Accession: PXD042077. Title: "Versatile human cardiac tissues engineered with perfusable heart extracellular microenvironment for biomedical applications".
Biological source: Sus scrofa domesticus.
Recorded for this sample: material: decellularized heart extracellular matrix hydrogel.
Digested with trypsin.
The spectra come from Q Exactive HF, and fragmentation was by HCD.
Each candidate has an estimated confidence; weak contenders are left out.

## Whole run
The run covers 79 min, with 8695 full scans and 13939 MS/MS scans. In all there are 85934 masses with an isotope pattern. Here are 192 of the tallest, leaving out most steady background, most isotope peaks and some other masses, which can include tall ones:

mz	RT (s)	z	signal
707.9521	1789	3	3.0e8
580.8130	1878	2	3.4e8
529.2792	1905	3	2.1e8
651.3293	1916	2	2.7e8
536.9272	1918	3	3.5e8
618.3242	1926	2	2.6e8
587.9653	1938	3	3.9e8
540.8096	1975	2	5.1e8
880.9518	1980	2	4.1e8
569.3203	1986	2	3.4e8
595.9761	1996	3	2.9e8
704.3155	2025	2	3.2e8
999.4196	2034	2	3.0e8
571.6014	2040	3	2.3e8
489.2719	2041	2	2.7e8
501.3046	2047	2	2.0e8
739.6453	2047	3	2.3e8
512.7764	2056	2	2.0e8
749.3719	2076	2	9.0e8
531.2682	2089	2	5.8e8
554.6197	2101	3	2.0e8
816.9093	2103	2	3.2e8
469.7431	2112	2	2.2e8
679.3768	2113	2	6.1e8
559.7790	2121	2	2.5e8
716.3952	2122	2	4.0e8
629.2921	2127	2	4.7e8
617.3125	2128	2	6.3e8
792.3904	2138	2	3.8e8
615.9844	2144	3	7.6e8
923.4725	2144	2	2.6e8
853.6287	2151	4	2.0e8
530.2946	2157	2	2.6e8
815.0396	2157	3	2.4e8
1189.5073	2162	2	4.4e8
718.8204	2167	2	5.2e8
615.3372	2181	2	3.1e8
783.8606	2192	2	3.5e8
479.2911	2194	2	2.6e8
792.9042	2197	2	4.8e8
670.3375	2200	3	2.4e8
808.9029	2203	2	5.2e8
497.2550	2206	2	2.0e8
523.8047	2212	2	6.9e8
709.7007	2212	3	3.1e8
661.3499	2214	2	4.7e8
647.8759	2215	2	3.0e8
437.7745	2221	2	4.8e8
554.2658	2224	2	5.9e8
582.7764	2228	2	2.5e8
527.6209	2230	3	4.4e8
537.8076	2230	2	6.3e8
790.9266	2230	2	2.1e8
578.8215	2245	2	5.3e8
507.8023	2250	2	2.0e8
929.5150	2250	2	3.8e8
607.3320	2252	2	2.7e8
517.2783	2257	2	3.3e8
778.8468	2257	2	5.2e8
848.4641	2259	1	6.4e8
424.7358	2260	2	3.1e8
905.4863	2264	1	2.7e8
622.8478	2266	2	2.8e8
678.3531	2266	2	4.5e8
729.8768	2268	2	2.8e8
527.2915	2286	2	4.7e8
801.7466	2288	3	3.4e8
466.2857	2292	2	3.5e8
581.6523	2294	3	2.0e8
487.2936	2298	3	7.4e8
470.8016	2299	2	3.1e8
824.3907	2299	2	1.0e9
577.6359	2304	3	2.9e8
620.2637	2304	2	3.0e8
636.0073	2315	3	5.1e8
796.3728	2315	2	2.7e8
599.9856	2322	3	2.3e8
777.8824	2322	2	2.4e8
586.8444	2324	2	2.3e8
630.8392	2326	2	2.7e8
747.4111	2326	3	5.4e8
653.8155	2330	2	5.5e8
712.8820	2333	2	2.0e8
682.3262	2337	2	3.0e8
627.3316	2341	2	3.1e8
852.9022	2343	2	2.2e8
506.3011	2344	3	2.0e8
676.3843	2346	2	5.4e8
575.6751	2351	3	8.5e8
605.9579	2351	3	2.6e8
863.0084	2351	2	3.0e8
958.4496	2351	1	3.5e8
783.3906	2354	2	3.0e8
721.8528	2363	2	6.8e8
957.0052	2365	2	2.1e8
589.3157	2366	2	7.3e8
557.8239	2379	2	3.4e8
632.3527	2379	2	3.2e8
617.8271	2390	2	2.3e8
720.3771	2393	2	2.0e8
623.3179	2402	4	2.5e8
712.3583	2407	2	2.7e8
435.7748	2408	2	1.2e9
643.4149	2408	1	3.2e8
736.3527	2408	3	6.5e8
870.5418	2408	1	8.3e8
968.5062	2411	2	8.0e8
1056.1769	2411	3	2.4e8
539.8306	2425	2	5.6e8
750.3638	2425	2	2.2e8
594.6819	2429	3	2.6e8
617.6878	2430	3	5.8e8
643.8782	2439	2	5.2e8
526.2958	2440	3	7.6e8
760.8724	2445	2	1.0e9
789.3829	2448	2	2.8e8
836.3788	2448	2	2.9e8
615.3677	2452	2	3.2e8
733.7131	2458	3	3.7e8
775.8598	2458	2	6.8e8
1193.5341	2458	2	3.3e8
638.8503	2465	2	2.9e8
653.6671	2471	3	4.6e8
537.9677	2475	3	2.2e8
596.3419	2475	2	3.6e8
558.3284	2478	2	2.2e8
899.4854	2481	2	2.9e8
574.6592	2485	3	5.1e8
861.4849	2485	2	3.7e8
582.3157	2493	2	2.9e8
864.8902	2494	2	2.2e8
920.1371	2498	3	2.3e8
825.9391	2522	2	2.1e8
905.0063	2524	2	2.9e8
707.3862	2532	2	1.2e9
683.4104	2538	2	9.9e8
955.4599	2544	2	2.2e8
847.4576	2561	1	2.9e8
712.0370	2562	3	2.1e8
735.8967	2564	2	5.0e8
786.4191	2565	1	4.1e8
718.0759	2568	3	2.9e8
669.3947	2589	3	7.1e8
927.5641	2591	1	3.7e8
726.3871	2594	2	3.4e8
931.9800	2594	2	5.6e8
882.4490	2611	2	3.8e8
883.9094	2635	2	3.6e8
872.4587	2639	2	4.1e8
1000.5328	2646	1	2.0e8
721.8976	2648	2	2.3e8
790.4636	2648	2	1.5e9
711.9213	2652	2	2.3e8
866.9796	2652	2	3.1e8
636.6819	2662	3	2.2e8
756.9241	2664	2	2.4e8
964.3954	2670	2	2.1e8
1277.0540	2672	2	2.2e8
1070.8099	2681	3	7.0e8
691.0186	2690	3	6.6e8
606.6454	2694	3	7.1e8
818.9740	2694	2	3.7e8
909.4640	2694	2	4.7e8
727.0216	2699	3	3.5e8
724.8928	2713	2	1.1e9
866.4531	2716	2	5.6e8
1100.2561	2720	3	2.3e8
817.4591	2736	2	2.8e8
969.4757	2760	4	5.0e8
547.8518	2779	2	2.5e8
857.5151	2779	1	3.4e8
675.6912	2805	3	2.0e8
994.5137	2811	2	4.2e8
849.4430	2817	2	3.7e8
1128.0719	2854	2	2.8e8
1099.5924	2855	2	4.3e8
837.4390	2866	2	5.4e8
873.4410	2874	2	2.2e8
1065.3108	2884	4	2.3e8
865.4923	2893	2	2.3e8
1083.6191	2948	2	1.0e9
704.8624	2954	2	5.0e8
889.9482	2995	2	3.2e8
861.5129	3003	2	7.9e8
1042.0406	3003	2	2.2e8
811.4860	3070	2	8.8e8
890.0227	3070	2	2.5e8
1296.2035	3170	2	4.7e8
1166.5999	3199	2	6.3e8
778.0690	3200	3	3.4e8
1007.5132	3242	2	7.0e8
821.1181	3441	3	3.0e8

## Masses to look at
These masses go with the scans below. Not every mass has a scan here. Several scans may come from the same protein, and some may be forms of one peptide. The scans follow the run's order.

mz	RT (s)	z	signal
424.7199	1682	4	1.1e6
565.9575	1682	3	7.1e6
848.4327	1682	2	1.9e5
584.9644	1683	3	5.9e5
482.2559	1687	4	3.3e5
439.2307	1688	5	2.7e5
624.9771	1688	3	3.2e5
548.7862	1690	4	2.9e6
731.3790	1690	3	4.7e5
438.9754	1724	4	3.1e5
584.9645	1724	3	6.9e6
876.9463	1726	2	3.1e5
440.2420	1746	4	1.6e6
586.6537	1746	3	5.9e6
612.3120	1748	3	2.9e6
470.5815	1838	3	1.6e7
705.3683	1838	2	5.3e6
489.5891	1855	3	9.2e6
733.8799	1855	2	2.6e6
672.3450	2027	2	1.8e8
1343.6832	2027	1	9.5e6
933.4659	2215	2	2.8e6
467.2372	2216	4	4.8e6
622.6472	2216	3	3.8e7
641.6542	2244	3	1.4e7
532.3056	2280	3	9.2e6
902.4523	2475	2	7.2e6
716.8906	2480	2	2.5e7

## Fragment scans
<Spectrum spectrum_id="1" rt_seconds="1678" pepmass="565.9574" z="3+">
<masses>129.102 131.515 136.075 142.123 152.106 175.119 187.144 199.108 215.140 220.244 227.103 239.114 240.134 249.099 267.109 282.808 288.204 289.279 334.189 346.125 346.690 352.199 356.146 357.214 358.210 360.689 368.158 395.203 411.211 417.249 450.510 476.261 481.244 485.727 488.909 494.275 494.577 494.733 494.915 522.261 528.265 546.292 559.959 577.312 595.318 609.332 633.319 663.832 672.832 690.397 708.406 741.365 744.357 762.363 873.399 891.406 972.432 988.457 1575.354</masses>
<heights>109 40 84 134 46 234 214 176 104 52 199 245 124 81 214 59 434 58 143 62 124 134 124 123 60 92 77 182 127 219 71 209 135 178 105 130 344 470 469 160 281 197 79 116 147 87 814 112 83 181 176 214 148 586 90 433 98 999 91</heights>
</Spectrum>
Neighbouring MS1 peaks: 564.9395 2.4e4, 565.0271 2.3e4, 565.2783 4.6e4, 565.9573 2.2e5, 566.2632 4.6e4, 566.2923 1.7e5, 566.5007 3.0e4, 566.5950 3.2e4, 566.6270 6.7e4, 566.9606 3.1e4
Peak labels: 175.119 y1; 187.144 a2; 199.108 internal PE-CO; 215.140 b2; 227.103 internal PE; 239.114 internal TH; 249.099 internal HE-H2O; 267.109 internal HE; 288.204 y2; 334.189 b3-H2O; 346.125 internal EES; 352.199 b3; 356.146 internal PEE; 357.214 internal EKV; 368.158 internal THE; 395.203 internal HEK; 417.249 y3; 481.244 b4; 485.727 y8-H2O²⁺; 494.275 internal HEKV; 494.577 y12³⁺; 494.733 y8²⁺; 494.915 y12³⁺ 13C; 528.265 y13³⁺; 546.292 y4; 559.959 prec-H2O³⁺; 609.332 b5; 633.319 y5; 663.832 y11-H2O²⁺; 672.832 y11²⁺; 690.397 b6-H2O; 708.406 b6; 741.365 y12²⁺; 744.357 y6-H2O; 762.363 y6; 873.399 y7-H2O; 891.406 y7; 988.457 y8
ID: ITHEKVPEESEELR
Certainty: very strong, 99%
Protein: Titin (A0A8D0P1X1)

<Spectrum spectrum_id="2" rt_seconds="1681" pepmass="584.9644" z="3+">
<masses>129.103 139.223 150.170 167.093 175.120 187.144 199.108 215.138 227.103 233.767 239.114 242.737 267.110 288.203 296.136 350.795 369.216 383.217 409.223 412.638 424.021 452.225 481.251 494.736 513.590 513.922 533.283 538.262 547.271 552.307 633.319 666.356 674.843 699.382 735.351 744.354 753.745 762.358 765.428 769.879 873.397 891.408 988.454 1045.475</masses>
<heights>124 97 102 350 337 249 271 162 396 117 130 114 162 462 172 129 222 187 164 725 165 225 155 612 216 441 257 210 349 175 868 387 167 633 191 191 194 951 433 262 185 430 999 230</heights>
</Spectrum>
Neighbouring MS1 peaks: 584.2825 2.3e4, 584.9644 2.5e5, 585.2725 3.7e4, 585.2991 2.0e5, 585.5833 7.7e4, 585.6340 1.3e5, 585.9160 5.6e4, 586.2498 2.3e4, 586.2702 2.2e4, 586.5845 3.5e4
Peak labels: 175.120 y1; 187.144 a2; 199.108 internal PE-CO; 215.138 b2; 227.103 internal PE; 288.203 y2; 296.136 internal TH(cam); 383.217 b6²⁺; 409.223 b3; 452.225 internal H(cam)EK; 494.736 y8²⁺; 513.590 y12³⁺; 538.262 b4; 547.271 y13³⁺; 633.319 y5; 666.356 b5; 744.354 y6-H2O; 762.358 y6; 765.428 b6; 769.879 y12²⁺; 873.397 y7-H2O; 891.408 y7; 988.454 y8
ID: ITH(cam)EKVPEESEELR
Certainty: weak, 50%
Runners-up: (cam)-ITHEKVPEESEELR [very weak, 25%]
Too few site-determining ions to place the modification firmly.
Protein: Titin (A0A8D0P1X1), if the peptide is right

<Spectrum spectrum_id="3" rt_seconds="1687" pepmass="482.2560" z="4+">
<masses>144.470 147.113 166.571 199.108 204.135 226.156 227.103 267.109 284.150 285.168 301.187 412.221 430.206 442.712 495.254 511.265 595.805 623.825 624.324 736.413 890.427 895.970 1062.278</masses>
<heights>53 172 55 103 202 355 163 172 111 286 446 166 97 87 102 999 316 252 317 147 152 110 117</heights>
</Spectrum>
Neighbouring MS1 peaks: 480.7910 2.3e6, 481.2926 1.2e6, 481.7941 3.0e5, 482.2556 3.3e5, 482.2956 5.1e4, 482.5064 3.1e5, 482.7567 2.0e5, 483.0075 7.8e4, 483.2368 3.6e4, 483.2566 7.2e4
Peak labels: 147.113 y1; 199.108 internal PE-CO; 204.135 y2; 226.156 internal PK; 227.103 internal PE; 267.109 internal HE; 284.150 y5²⁺; 285.168 b2; 301.187 y3; 412.221 y4-H2O; 511.265 b4; 595.805 y10²⁺; 623.825 b10²⁺; 624.324 b10²⁺ 13C; 736.413 b6
ID: (cam)-RAPEPKPEFHIHEPGK
Certainty: moderate, 70%
Protein: Titin (A0A8D0P1X1), if the peptide is right

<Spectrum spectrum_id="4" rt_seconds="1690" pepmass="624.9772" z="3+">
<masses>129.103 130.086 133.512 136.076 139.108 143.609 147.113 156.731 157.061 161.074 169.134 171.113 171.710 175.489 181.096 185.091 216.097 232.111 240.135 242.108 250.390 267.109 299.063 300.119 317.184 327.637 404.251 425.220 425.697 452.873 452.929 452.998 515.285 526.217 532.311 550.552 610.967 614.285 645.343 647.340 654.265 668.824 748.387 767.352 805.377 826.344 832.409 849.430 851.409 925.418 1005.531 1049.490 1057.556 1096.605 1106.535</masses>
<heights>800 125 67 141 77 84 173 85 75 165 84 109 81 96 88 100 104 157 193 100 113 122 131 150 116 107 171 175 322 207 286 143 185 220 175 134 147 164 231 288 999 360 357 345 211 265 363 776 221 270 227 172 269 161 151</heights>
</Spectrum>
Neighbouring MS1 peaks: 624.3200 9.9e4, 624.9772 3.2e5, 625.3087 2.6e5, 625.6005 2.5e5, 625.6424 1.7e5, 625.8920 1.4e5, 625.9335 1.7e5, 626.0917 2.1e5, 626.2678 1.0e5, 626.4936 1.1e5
Peak labels: 129.103 y1-H2O; 130.086 y1-NH3; 147.113 y1; 161.074 a1; 232.111 a2; 267.109 internal HE; 327.637 b6²⁺; 404.251 y3; 425.220 y7²⁺; 425.697 b8-H2O²⁺; 515.285 y4-NH3; 526.217 b4; 532.311 y4; 647.340 y5; 654.265 b6; 748.387 y6; 767.352 b7; 832.409 y7-NH3; 849.430 y7; 925.418 b9; 1005.531 y9
ID: (cam)-MAHEGALTGVTTDQKEK
Certainty: weak, 60%
Runners-up: MAH(cam)EGALTGVTTDQKEK [very weak, 10%]
Too few site-determining ions to place the modification firmly.
Protein: Titin (A0A8D0P1X1), if the peptide is right

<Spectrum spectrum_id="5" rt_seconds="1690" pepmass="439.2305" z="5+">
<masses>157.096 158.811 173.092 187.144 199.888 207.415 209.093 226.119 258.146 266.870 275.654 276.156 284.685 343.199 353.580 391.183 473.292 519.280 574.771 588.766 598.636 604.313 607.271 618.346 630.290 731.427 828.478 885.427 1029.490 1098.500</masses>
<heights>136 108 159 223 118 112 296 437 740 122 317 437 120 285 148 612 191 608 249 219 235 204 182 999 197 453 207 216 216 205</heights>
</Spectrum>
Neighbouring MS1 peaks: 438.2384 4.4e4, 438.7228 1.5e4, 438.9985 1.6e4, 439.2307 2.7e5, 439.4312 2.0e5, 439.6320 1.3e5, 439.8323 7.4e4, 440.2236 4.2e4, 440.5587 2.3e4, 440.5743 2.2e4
Peak labels: 173.092 b2; 258.146 y2-H2O; 276.156 y2; 343.199 internal VKD; 391.183 y3; 473.292 y8²⁺; 519.280 y4; 588.766 b11²⁺; 618.346 y5; 731.427 y6
ID: ATNKYGTDHTSATLIVKDEK
Certainty: strong, 90%
Protein: Titin (A0A8D0P1X1)

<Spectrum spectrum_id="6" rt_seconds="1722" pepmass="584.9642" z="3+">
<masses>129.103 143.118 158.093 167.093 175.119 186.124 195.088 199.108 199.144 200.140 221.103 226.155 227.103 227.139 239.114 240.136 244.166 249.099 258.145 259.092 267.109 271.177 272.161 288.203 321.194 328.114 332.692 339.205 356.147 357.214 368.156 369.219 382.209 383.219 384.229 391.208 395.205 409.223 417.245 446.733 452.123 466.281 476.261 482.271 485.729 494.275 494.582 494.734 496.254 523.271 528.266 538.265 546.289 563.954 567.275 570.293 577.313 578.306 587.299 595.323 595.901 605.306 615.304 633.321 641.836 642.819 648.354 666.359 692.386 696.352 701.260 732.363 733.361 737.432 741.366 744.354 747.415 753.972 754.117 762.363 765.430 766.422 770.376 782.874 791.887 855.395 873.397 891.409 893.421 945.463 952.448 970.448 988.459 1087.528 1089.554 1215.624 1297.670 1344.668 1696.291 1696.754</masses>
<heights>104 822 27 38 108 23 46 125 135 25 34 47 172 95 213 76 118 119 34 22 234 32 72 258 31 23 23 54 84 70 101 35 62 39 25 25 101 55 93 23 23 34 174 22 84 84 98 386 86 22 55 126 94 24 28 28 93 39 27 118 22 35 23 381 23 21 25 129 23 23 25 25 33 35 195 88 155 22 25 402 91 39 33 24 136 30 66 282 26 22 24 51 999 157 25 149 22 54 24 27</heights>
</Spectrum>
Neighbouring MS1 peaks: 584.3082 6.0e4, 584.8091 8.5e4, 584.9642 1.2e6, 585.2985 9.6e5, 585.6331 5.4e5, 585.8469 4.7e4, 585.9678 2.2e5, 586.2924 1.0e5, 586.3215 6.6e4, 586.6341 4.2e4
Compared with scan 1, this peptide measures about 57.02 Da heavier. The peaks in common include that scan's y5, y6, y7, y8, y8²⁺, y12²⁺, y12³⁺ and y13³⁺. Shifted by that mass: scan 1's b2 to 272.161, b3 to 409.223, b4 to 538.265, b5 to 666.359, b6 to 765.430.
Peak labels: 143.118 a1; 158.093 y1-NH3; 175.119 y1; 199.108 internal PE-CO; 221.103 internal TH-H2O; 227.103 internal PE; 239.114 internal TH; 240.136 internal EK-H2O; 244.166 a2; 249.099 internal HE-H2O; 258.145 internal EK; 259.092 internal EE; 267.109 internal HE; 271.177 y2-NH3; 272.161 b2; 288.203 y2; 339.205 internal EKV-H2O; 356.147 internal PEE; 357.214 internal EKV; 368.156 internal THE; 383.219 b6²⁺; 391.208 b3-H2O; 395.205 internal HEK; 409.223 b3; 417.245 y3; 485.729 y8-H2O²⁺; 494.275 internal HEKV; 494.582 y12³⁺; 494.734 y8²⁺; 496.254 internal THEK; 528.266 y13³⁺; 538.265 b4; 546.289 y4; 633.321 y5; 648.354 b5-H2O; 666.359 b5; 701.260 internal PEESEE; 732.363 y12-H2O²⁺; 737.432 a6; 741.366 y12²⁺; 744.354 y6-H2O; 747.415 b6-H2O; 762.363 y6; 765.430 b6; 791.887 y13²⁺; 873.397 y7-H2O; 891.409 y7; 970.448 y8-H2O; 988.459 y8; 1087.528 y9; 1215.624 y10; 1344.668 y11
ID: (cam)-ITHEKVPEESEELR
Certainty: strong, 90%
Protein: Titin (A0A8D0P1X1)

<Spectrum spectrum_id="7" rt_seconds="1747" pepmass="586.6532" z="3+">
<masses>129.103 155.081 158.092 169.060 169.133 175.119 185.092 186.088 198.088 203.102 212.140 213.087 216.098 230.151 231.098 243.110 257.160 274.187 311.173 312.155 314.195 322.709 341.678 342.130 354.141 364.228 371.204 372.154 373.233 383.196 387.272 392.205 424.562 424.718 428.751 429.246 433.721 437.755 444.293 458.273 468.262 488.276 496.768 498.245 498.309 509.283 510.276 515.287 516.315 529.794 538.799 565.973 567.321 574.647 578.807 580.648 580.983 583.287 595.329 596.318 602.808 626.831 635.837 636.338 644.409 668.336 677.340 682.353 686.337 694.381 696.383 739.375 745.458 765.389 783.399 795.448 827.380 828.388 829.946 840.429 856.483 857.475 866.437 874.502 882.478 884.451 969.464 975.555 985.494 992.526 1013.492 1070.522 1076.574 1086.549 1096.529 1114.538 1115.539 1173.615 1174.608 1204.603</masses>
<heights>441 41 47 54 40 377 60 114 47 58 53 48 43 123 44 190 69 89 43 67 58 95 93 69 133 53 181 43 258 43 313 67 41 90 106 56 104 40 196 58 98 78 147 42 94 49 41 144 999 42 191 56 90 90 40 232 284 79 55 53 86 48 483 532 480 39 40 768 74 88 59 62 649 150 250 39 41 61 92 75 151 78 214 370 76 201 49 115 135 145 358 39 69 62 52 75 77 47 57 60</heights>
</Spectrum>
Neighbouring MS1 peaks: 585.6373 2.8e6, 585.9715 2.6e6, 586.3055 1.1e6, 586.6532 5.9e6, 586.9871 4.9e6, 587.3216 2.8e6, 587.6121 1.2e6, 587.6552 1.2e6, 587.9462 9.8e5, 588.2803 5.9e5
Peak labels: 158.092 y1-NH3; 175.119 y1; 185.092 internal TT-H2O; 203.102 internal TT; 212.140 internal TK-H2O; 213.087 internal TE-H2O; 230.151 internal TK; 231.098 internal TE; 257.160 y2-NH3; 274.187 y2; 312.155 internal PVD; 314.195 y5-NH3²⁺; 322.709 y5²⁺; 341.678 b6²⁺; 364.228 y6-H2O²⁺; 371.204 b3; 373.233 y6²⁺; 383.196 b7-H2O²⁺; 387.272 y3; 392.205 b7²⁺; 428.751 y7-H2O²⁺; 429.246 y7-NH3²⁺; 433.721 b8-H2O²⁺; 437.755 y7²⁺; 468.262 b4; 488.276 y8²⁺; 498.245 b9-H2O²⁺; 498.309 y4-H2O; 515.287 y13³⁺; 516.315 y4; 529.794 y9-H2O²⁺; 538.799 y9²⁺; 567.321 b5; 580.648 prec-H2O³⁺; 580.983 prec-NH3³⁺; 596.318 y10²⁺; 644.409 y5; 677.340 b12-H2O²⁺; 682.353 b6; 686.337 b12²⁺; 694.381 y12²⁺; 745.458 y6; 765.389 b7-H2O; 783.399 b7; 829.946 y14²⁺; 856.483 y7-H2O; 857.475 y7-NH3; 866.437 b8-H2O; 874.502 y7; 884.451 b8; 975.555 y8; 985.494 a9; 1013.492 b9; 1086.549 a10; 1096.529 b10-H2O; 1114.538 b10; 1115.539 b10 13C; 1173.615 y10-H2O; 1174.608 y10-NH3
ID: VDRPVDTTETKEIVR
Certainty: very strong, 99%
Protein: Titin (A0A8D0P1X1)
Likely co-fragmented peptide: EGGQLPPGHSVHDGVLR (3+), giving 372.154 b4; 444.293 y4; 696.383 y6; 795.448 y7; 882.478 y8

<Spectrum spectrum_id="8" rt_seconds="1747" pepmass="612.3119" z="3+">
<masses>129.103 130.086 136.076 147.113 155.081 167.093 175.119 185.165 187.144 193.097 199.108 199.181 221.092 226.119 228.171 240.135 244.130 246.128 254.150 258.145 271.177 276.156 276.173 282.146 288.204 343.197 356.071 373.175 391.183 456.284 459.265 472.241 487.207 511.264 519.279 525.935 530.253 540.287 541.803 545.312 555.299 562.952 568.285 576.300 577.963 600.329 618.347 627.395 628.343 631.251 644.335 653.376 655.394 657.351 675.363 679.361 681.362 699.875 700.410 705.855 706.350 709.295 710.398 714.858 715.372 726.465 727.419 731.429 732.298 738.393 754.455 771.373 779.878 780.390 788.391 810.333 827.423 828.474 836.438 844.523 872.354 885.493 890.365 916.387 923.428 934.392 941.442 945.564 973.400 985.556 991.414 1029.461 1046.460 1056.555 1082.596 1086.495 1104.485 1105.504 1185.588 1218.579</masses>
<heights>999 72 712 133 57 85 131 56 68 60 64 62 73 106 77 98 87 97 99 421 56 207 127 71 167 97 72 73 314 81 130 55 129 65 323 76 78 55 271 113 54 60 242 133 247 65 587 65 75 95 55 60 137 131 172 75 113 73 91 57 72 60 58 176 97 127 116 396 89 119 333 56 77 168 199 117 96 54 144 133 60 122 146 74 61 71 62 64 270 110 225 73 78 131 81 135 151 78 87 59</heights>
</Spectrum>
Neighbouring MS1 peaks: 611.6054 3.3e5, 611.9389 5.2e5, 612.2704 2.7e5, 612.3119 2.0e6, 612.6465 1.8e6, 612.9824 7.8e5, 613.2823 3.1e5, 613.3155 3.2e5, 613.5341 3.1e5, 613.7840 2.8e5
Against scan 5, this peptide measures about 357.20 Da lighter. Shared peaks include scan 5's y2, y3, y4, y5 and y6.
Peak labels: 129.103 y1-H2O; 130.086 y1-NH3; 136.076 imm(Y); 147.113 y1; 193.097 a2; 221.092 b2; 228.171 internal VK; 244.130 internal KD; 258.145 y2-H2O; 276.156 y2; 343.197 internal VKD; 373.175 y3-H2O; 391.183 y3; 456.284 internal IVKD; 472.241 internal VKDE; 487.207 b9-H2O²⁺; 519.279 y4; 618.347 y5; 631.251 b5; 731.429 y6; 732.298 b6; 780.390 b14²⁺; 827.423 y15-H2O²⁺; 836.438 y15²⁺; 844.523 y7; 872.354 b8-H2O; 890.365 b8; 945.564 y8; 973.400 b9-H2O; 991.414 b9; 1086.495 b10-H2O
ID: YGTDH(cam)TSATLIVKDEK
Certainty: moderate, 65%
Runners-up: (cam)-YGTDHTSATLIVKDEK [very weak, 10%]
Too few site-determining ions to place the modification firmly.
Protein: Titin (A0A8D0P1X1), if the peptide is right

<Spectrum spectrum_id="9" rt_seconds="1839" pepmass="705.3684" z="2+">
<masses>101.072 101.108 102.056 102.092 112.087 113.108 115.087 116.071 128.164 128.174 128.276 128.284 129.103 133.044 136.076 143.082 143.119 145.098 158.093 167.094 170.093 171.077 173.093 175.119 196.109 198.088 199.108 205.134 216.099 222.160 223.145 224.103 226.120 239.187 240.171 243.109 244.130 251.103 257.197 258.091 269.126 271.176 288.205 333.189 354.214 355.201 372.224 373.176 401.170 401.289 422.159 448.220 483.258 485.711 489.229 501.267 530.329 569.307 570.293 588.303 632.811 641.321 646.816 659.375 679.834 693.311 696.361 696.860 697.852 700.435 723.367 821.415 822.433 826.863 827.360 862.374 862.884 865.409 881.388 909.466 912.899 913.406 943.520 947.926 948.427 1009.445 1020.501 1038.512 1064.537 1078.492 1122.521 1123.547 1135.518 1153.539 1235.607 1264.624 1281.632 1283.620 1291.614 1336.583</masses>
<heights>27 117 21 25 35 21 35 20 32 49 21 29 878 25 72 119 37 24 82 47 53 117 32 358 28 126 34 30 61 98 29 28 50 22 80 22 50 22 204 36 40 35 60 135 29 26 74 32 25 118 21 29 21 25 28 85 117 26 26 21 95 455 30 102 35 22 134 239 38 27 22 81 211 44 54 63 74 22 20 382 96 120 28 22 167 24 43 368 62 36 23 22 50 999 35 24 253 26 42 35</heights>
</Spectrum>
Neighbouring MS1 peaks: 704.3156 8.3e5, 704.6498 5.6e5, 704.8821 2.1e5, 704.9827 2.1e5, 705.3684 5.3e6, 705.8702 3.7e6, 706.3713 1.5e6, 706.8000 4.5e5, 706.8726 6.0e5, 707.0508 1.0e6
Peak labels: 101.108 a1; 102.056 imm(E); 112.087 imm(R-NH3); 136.076 imm(Y); 158.093 y1-NH3; 175.119 y1; 239.187 b2-H2O; 240.171 b2-NH3; 244.130 internal KD; 251.103 internal SY; 257.197 b2; 271.176 y2-NH3; 288.205 y2; 354.214 b3-H2O; 355.201 b3-NH3; 372.224 b3; 401.289 y3; 422.159 internal YEE; 483.258 b4-H2O; 501.267 b4; 530.329 y4; 570.293 b5-H2O; 588.303 b5; 632.811 y10-NH3²⁺; 641.321 y10²⁺; 659.375 y5; 696.361 prec-H2O²⁺; 696.860 prec-NH3²⁺; 822.433 y6; 909.466 y7; 1009.445 b8; 1020.501 y8-H2O; 1038.512 y8; 1122.521 b9; 1135.518 y9-H2O; 1153.539 y9; 1235.607 b10; 1264.624 y10-NH3; 1281.632 y10
ID: KKDESYEELLR
Certainty: very strong, 99%
Protein: Titin (A0A8D0P1X1)

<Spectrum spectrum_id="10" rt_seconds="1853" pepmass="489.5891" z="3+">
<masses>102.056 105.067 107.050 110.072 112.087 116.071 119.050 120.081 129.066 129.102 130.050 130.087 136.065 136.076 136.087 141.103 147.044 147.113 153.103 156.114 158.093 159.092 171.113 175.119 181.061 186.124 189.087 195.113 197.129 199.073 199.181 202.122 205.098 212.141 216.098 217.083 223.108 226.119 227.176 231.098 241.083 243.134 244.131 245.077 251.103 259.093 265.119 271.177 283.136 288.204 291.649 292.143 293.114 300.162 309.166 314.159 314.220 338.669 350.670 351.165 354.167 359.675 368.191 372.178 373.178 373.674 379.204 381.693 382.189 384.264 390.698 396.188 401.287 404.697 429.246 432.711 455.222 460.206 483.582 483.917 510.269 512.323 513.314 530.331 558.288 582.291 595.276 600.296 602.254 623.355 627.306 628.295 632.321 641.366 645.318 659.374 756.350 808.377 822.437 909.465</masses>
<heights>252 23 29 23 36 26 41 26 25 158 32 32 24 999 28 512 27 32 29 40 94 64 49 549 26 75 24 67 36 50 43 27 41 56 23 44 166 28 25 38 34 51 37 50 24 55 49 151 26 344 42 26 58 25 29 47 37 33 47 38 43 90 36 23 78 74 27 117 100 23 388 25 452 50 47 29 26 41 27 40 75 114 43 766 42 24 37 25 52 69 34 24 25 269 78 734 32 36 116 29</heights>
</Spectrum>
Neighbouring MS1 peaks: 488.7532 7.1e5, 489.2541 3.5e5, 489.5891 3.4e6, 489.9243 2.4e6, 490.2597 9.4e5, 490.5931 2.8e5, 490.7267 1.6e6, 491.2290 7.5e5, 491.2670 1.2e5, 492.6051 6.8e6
Compared with scan 9, this peptide measures about 57.02 Da heavier. The peaks in common include scan 9's y1, y2, y3, y4, y5, y6 and y7. Moved by the same mass: scan 9's b2 to 314.220, b3 to 429.246, b4 to 558.288, b5 to 645.318.
Peak labels: 102.056 imm(E); 112.087 imm(R-NH3); 136.076 imm(Y); 158.093 y1-NH3; 175.119 y1; 186.124 b1; 189.087 internal ES-CO; 199.073 internal ES-H2O; 199.181 internal LL-CO; 217.083 internal ES; 223.108 internal SY-CO; 227.176 internal LL; 231.098 internal EE-CO; 241.083 internal EE-H2O; 243.134 internal EL; 244.131 internal KD; 245.077 internal DE; 251.103 internal SY; 259.093 internal EE; 265.119 internal YE-CO; 271.177 y2-NH3; 288.204 y2; 293.114 internal YE; 314.159 b5-H2O²⁺; 314.220 b2; 354.167 internal EEL-H2O; 372.178 internal EEL; 384.264 y3-NH3; 401.287 y3; 404.697 b6²⁺; 429.246 b3; 460.206 internal KDES; 483.582 prec-H2O³⁺; 483.917 prec-NH3³⁺; 512.323 y4-H2O; 530.331 y4; 558.288 b4; 627.306 b5-H2O; 628.295 b5-NH3; 632.321 y10-H2O²⁺; 641.366 y5-H2O; 645.318 b5; 659.374 y5; 808.377 b6; 822.437 y6; 909.465 y7
ID: (cam)-KKDESYEELLR
Certainty: moderate, 70%
Protein: Titin (A0A8D0P1X1), if the peptide is right

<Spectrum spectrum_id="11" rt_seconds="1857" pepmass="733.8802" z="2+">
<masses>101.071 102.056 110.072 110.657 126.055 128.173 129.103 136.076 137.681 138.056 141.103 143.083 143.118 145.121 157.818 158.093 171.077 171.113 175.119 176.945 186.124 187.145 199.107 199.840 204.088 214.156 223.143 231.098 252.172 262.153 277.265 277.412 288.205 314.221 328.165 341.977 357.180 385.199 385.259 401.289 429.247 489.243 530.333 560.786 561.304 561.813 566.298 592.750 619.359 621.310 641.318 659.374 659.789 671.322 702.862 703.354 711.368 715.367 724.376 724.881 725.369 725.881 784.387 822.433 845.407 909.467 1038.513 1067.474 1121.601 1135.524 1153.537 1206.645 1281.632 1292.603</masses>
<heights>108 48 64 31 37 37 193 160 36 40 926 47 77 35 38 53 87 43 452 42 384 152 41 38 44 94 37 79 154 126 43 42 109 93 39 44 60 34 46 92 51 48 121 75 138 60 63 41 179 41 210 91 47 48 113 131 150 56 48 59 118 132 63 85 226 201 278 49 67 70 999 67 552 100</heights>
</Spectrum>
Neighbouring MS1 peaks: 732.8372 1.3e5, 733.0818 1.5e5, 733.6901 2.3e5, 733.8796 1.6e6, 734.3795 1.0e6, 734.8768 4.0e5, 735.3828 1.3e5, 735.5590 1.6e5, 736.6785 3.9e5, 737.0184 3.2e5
Against scan 9, the neutral mass is about 57.02 Da heavier. Shared peaks include scan 9's y4, y5, y6, y7, y8, y9, y10 and y10²⁺. Moved by the same mass: scan 9's b2 to 314.221, b3 to 429.247.
Peak labels: 102.056 imm(E); 136.076 imm(Y); 158.093 y1-NH3; 175.119 y1; 186.124 b1; 288.205 y2; 314.221 b2; 401.289 y3; 429.247 b3; 530.333 y4; 641.318 y10²⁺; 659.374 y5; 724.881 prec-H2O²⁺; 725.369 prec-NH3²⁺; 822.433 y6; 909.467 y7; 1038.513 y8; 1135.524 y9-H2O; 1153.537 y9; 1281.632 y10
ID: (cam)-KKDESYEELLR
Certainty: strong, 85%
Protein: Titin (A0A8D0P1X1)

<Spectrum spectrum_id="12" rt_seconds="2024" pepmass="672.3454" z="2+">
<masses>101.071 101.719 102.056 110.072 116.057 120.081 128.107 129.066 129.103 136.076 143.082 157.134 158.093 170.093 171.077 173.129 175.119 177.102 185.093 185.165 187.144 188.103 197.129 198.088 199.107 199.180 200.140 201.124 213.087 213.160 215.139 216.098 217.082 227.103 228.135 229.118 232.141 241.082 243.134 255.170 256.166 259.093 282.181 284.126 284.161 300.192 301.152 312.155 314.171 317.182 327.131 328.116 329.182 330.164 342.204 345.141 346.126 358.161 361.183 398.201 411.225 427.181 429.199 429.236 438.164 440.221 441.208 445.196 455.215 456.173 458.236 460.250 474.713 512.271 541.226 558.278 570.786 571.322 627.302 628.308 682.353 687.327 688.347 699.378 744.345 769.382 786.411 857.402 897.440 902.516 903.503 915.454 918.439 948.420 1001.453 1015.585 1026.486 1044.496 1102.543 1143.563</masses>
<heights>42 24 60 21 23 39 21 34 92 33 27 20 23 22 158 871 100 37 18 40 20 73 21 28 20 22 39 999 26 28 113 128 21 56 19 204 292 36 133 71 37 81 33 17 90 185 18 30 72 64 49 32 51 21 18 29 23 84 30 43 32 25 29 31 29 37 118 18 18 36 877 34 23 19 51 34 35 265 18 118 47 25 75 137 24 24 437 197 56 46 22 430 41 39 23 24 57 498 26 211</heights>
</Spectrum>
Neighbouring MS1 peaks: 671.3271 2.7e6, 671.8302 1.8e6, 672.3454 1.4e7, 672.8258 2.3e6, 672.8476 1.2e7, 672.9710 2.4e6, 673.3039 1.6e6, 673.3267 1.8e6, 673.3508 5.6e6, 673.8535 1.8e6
Peak labels: 101.071 imm(Q); 102.056 imm(E); 158.093 y1-NH3; 173.129 a2; 175.119 y1; 185.165 internal LV-CO; 188.103 internal SQ-CO; 198.088 internal SQ-H2O; 199.107 internal PE-CO; 201.124 b2; 213.160 internal LV; 216.098 internal SQ; 217.082 internal ES; 227.103 internal PE; 229.118 internal VE; 232.141 y2; 241.082 internal EE-H2O; 259.093 internal EE; 282.181 b3-H2O; 284.126 internal PEG; 300.192 b3; 327.131 internal ESQ-H2O; 328.116 internal EES-H2O; 329.182 internal SQL; 342.204 internal LVE; 345.141 internal ESQ; 346.126 internal EES; 358.161 internal VEE; 361.183 y3; 411.225 b4-H2O; 429.236 b4; 440.221 y4-H2O; 441.208 y4-NH3; 445.196 internal VEES; 458.236 y4; 558.278 b5; 571.322 y5; 627.302 b6-H2O; 682.353 y6-NH3; 699.378 y6; 769.382 y7-NH3; 786.411 y7; 897.440 y8-H2O; 915.454 y8; 1026.486 y9-H2O; 1044.496 y9; 1143.563 y10
ID: SLVEESQLPEGR
Certainty: very strong, 99%
Protein: Titin (A0A8D0P1X1)

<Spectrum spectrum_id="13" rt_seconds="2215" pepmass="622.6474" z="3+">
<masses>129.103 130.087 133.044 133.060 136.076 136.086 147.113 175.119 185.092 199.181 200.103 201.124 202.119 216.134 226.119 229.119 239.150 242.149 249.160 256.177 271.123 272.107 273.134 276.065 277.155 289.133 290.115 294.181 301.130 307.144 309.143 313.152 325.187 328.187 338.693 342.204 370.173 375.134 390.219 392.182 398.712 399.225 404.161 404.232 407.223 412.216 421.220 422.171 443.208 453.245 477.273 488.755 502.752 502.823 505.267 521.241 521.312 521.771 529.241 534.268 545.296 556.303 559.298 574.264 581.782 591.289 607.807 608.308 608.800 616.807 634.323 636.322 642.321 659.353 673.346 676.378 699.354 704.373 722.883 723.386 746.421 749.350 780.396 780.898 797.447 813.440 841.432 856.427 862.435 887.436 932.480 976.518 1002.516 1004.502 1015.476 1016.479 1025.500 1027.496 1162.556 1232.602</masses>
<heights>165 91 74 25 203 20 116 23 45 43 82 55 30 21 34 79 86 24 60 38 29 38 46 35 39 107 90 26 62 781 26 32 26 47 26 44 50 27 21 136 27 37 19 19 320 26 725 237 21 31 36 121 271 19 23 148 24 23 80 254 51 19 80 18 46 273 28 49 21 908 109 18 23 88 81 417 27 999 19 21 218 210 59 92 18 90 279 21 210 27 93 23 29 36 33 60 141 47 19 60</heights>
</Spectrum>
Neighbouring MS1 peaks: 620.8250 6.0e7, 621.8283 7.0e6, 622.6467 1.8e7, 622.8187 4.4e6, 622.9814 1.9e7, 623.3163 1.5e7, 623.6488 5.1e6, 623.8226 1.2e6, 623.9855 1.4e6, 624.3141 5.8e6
Peak labels: 129.103 y1-H2O; 130.087 y1-NH3; 133.044 imm(C(cam)); 136.076 imm(Y); 147.113 y1; 201.124 internal LD-CO; 229.119 internal LD; 239.150 b2-NH3; 249.160 internal YL-CO; 256.177 b2; 273.134 internal HY-CO; 276.065 internal DC(cam); 277.155 internal YL; 289.133 y2-H2O; 290.115 y2-NH3; 301.130 internal HY; 307.144 y2; 328.187 internal DIV; 342.204 internal LDI; 375.134 internal VDC(cam); 392.182 internal YLD; 404.161 y3-H2O; 412.216 b7-H2O²⁺; 421.220 b7²⁺; 422.171 y3; 502.752 b8²⁺; 505.267 internal YLDI; 521.241 y4; 529.241 internal HYLD; 534.268 b4; 559.298 b9²⁺; 574.264 b5-NH3; 581.782 y9²⁺; 591.289 b5; 607.807 b10-H2O²⁺; 616.807 b10²⁺; 634.323 y5; 673.346 b11²⁺; 676.378 a6; 704.373 b6; 722.883 b12²⁺; 723.386 b12²⁺ 13C; 749.350 y6; 780.396 b13²⁺; 780.898 b13²⁺ 13C; 813.440 a7; 841.432 b7; 862.435 y7; 1004.502 b8; 1025.500 y8; 1162.556 y9; 1232.602 b10
ID: VRYDGIHYLDIVDC(cam)K
Certainty: very strong, 99%
Protein: Titin (A0A8D0P1X1)

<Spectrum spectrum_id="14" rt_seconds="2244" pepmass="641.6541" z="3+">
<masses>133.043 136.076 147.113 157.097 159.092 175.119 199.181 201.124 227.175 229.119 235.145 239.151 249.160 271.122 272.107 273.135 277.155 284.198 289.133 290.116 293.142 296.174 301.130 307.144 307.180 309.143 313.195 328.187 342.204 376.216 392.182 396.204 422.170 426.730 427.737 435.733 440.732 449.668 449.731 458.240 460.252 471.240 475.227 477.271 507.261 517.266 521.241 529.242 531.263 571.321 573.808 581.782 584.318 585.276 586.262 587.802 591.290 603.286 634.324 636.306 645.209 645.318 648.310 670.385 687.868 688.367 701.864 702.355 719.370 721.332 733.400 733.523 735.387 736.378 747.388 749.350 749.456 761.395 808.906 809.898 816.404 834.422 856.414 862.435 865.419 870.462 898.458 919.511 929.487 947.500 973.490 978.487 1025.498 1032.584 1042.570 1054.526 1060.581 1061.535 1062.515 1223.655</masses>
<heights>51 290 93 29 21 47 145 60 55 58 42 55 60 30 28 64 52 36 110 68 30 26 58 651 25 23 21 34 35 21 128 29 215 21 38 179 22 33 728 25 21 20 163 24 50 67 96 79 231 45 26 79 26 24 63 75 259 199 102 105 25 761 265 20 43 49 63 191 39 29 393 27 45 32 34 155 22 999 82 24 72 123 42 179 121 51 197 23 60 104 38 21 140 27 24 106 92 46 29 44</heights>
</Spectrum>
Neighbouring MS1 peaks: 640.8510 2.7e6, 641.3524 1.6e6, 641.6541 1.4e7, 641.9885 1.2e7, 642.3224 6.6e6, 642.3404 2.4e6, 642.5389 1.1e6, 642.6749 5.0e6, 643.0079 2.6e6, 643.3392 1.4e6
Relative to scan 13, this peptide measures about 57.02 Da heavier. The peaks in common include that scan's y2, y3, y4, y5, y6, y7, y8 and y9²⁺. Moved by the same mass: scan 13's b2 to 313.195, b4 to 591.290, b5 to 648.310, b6 to 761.395, b7 to 898.458.
Peak labels: 133.043 imm(C(cam)); 136.076 imm(Y); 147.113 y1; 157.097 b1; 201.124 internal LD-CO; 229.119 internal LD; 249.160 internal YL-CO; 273.135 internal HY-CO; 277.155 internal YL; 289.133 y2-H2O; 290.116 y2-NH3; 296.174 b2-NH3; 301.130 internal HY; 307.144 y2; 313.195 b2; 328.187 internal DIV; 342.204 internal LDI; 392.182 internal YLD; 422.170 y3; 449.731 b7²⁺; 521.241 y4; 529.242 internal HYLD; 531.263 b8²⁺; 581.782 y9²⁺; 587.802 b9²⁺; 591.290 b4; 634.324 y5; 645.318 b10²⁺; 648.310 b5; 701.864 b11²⁺; 733.400 a6; 749.350 y6; 761.395 b6; 808.906 b13²⁺; 862.435 y7; 870.462 a7; 898.458 b7; 1025.498 y8
ID: (cam)-VRYDGIHYLDIVDC(cam)K
Certainty: strong, 85%
Protein: Titin (A0A8D0P1X1)

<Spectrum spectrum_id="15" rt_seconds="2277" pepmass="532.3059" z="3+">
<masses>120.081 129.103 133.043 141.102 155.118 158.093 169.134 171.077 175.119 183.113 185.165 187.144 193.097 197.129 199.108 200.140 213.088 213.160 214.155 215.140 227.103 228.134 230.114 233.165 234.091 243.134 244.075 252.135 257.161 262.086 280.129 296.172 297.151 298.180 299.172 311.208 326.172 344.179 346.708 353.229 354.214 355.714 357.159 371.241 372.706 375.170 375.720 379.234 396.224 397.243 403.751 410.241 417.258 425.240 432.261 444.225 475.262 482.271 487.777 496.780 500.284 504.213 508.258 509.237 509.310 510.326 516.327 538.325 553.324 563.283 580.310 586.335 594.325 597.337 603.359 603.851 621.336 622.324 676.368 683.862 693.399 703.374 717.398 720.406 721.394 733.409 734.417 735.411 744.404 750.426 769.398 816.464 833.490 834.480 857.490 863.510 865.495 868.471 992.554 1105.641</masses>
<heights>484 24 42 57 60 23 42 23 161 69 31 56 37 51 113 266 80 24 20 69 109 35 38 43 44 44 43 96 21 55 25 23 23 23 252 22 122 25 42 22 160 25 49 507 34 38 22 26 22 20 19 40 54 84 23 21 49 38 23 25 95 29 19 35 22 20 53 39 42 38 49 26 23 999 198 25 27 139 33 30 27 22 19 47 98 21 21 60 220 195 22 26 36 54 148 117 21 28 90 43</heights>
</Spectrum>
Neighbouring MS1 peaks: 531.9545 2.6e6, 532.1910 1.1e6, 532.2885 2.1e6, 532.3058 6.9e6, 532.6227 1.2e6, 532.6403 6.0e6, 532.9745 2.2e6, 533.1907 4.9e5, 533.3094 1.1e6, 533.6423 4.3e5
Peak labels: 120.081 imm(F); 158.093 a1; 169.134 internal PV-CO; 175.119 y1; 185.165 internal IV-CO; 197.129 internal PV; 199.108 internal PE-CO; 213.088 internal PD; 213.160 internal IV; 227.103 internal PE; 257.161 y2-NH3; 296.172 b2-H2O; 299.172 y5²⁺; 326.172 internal PDI; 353.229 y3-H2O; 354.214 y3-NH3; 371.241 y3; 372.706 y6²⁺; 425.240 internal PDIV; 482.271 y4-H2O; 500.284 y4; 508.258 b4-H2O; 509.237 b4-NH3; 538.325 internal PDIVL; 580.310 y5-NH3; 597.337 y5; 621.336 b5-H2O; 622.324 b5-NH3; 720.406 b6-H2O; 721.394 b6-NH3; 744.404 y6; 833.490 b7-H2O; 834.480 b7-NH3; 857.490 y7
ID: (cam)-QKPDIVLFPEPVR
Certainty: moderate, 65%
Runners-up: QK(cam)PDIVLFPEPVR [very weak, 10%]
Too few site-determining ions to place the modification firmly.
Protein: Titin (A0A8D0P1X1), if the peptide is right

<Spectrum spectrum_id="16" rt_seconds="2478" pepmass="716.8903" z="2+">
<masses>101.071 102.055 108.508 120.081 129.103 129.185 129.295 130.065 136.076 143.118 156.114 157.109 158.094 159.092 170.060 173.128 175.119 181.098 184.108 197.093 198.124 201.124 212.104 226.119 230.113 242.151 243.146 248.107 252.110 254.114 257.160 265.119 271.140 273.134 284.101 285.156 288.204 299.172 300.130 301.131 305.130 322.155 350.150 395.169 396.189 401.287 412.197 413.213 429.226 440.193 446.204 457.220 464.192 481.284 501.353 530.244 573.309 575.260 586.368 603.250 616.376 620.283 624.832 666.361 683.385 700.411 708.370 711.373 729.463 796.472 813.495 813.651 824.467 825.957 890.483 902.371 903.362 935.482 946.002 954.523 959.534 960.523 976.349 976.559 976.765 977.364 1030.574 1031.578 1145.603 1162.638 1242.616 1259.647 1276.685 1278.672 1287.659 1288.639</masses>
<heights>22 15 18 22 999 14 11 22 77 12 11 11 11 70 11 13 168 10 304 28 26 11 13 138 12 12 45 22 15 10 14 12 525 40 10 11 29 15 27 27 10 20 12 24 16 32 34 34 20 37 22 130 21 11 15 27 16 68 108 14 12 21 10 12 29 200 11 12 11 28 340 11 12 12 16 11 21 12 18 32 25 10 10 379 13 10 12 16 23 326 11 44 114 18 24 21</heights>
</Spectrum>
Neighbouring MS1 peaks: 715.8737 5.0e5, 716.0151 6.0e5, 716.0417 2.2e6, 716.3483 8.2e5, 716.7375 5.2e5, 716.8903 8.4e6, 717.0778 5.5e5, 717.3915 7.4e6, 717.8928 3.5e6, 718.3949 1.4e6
Peak labels: 101.071 imm(Q); 129.103 a1; 136.076 imm(Y); 157.109 y1-H2O; 158.094 y1-NH3; 159.092 imm(W); 175.119 y1; 242.151 internal QL; 243.146 a2; 254.114 b2-NH3; 271.140 b2; 273.134 internal NW-CO; 285.156 internal LNG; 288.204 y2; 299.172 internal GQL; 300.130 internal NGQ; 301.131 internal NW; 322.155 internal WY-CO; 350.150 internal WY; 401.287 y3; 413.213 internal LNGQ; 429.226 a3; 440.193 b3-NH3; 457.220 b3; 464.192 internal NWY; 573.309 y9-NH3²⁺; 586.368 y5; 620.283 b4; 683.385 y6-NH3; 700.411 y6; 708.370 prec-NH3²⁺; 796.472 y7-NH3; 813.495 y7; 959.534 y8-NH3; 976.559 y8; 1145.603 y9-NH3; 1162.638 y9; 1259.647 y10-NH3; 1276.685 y10
ID: (cam)-VNWYLNGQLIR
Certainty: moderate, 75%
Protein: Titin (A0A8D0P1X1), if the peptide is right

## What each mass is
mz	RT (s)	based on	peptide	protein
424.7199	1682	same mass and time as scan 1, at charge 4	ITHEKVPEESEELR	Titin (A0A8D0P1X1)
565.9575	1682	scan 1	ITHEKVPEESEELR	Titin (A0A8D0P1X1)
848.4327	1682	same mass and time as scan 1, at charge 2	ITHEKVPEESEELR	Titin (A0A8D0P1X1)
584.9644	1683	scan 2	ITH(cam)EKVPEESEELR (only a guess)	Titin (A0A8D0P1X1), if the peptide is right
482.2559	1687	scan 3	(cam)-RAPEPKPEFHIHEPGK (uncertain)	Titin (A0A8D0P1X1), if the peptide is right
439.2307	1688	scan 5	ATNKYGTDHTSATLIVKDEK	Titin (A0A8D0P1X1)
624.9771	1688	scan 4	(cam)-MAHEGALTGVTTDQKEK (uncertain)	Titin (A0A8D0P1X1), if the peptide is right
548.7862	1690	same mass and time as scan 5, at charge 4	ATNKYGTDHTSATLIVKDEK	Titin (A0A8D0P1X1)
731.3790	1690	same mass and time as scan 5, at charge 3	ATNKYGTDHTSATLIVKDEK	Titin (A0A8D0P1X1)
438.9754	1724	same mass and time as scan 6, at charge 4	(cam)-ITHEKVPEESEELR	Titin (A0A8D0P1X1)
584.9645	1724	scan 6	(cam)-ITHEKVPEESEELR	Titin (A0A8D0P1X1)
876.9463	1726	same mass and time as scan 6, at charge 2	(cam)-ITHEKVPEESEELR	Titin (A0A8D0P1X1)
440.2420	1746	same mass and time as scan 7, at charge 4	VDRPVDTTETKEIVR	Titin (A0A8D0P1X1)
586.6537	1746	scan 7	VDRPVDTTETKEIVR	Titin (A0A8D0P1X1)
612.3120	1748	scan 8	YGTDH(cam)TSATLIVKDEK (uncertain)	Titin (A0A8D0P1X1), if the peptide is right
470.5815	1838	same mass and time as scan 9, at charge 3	KKDESYEELLR	Titin (A0A8D0P1X1)
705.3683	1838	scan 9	KKDESYEELLR	Titin (A0A8D0P1X1)
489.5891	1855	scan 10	(cam)-KKDESYEELLR (uncertain)	Titin (A0A8D0P1X1), if the peptide is right
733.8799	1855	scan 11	(cam)-KKDESYEELLR	Titin (A0A8D0P1X1)
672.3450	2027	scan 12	SLVEESQLPEGR	Titin (A0A8D0P1X1)
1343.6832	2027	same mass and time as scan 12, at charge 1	SLVEESQLPEGR	Titin (A0A8D0P1X1)
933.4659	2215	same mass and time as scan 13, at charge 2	VRYDGIHYLDIVDC(cam)K	Titin (A0A8D0P1X1)
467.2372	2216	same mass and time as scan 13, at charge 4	VRYDGIHYLDIVDC(cam)K	Titin (A0A8D0P1X1)
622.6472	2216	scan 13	VRYDGIHYLDIVDC(cam)K	Titin (A0A8D0P1X1)
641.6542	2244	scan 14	(cam)-VRYDGIHYLDIVDC(cam)K	Titin (A0A8D0P1X1)
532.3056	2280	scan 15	(cam)-QKPDIVLFPEPVR (uncertain)	Titin (A0A8D0P1X1), if the peptide is right
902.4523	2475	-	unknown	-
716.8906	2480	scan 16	(cam)-VNWYLNGQLIR (uncertain)	Titin (A0A8D0P1X1), if the peptide is right

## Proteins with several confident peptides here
- Scans 1, 5, 6, 7, 9, 11, 12, 13 and 14: 6 peptides of Titin (A0A8D0P1X1). These scans cover residues 1729-1760, 1839-1853, 1914-1928, 1935-1948 and 1972-1982 of its 27034 residues. Scans 2, 3, 4, 8, 10, 15 and 16 may belong here too.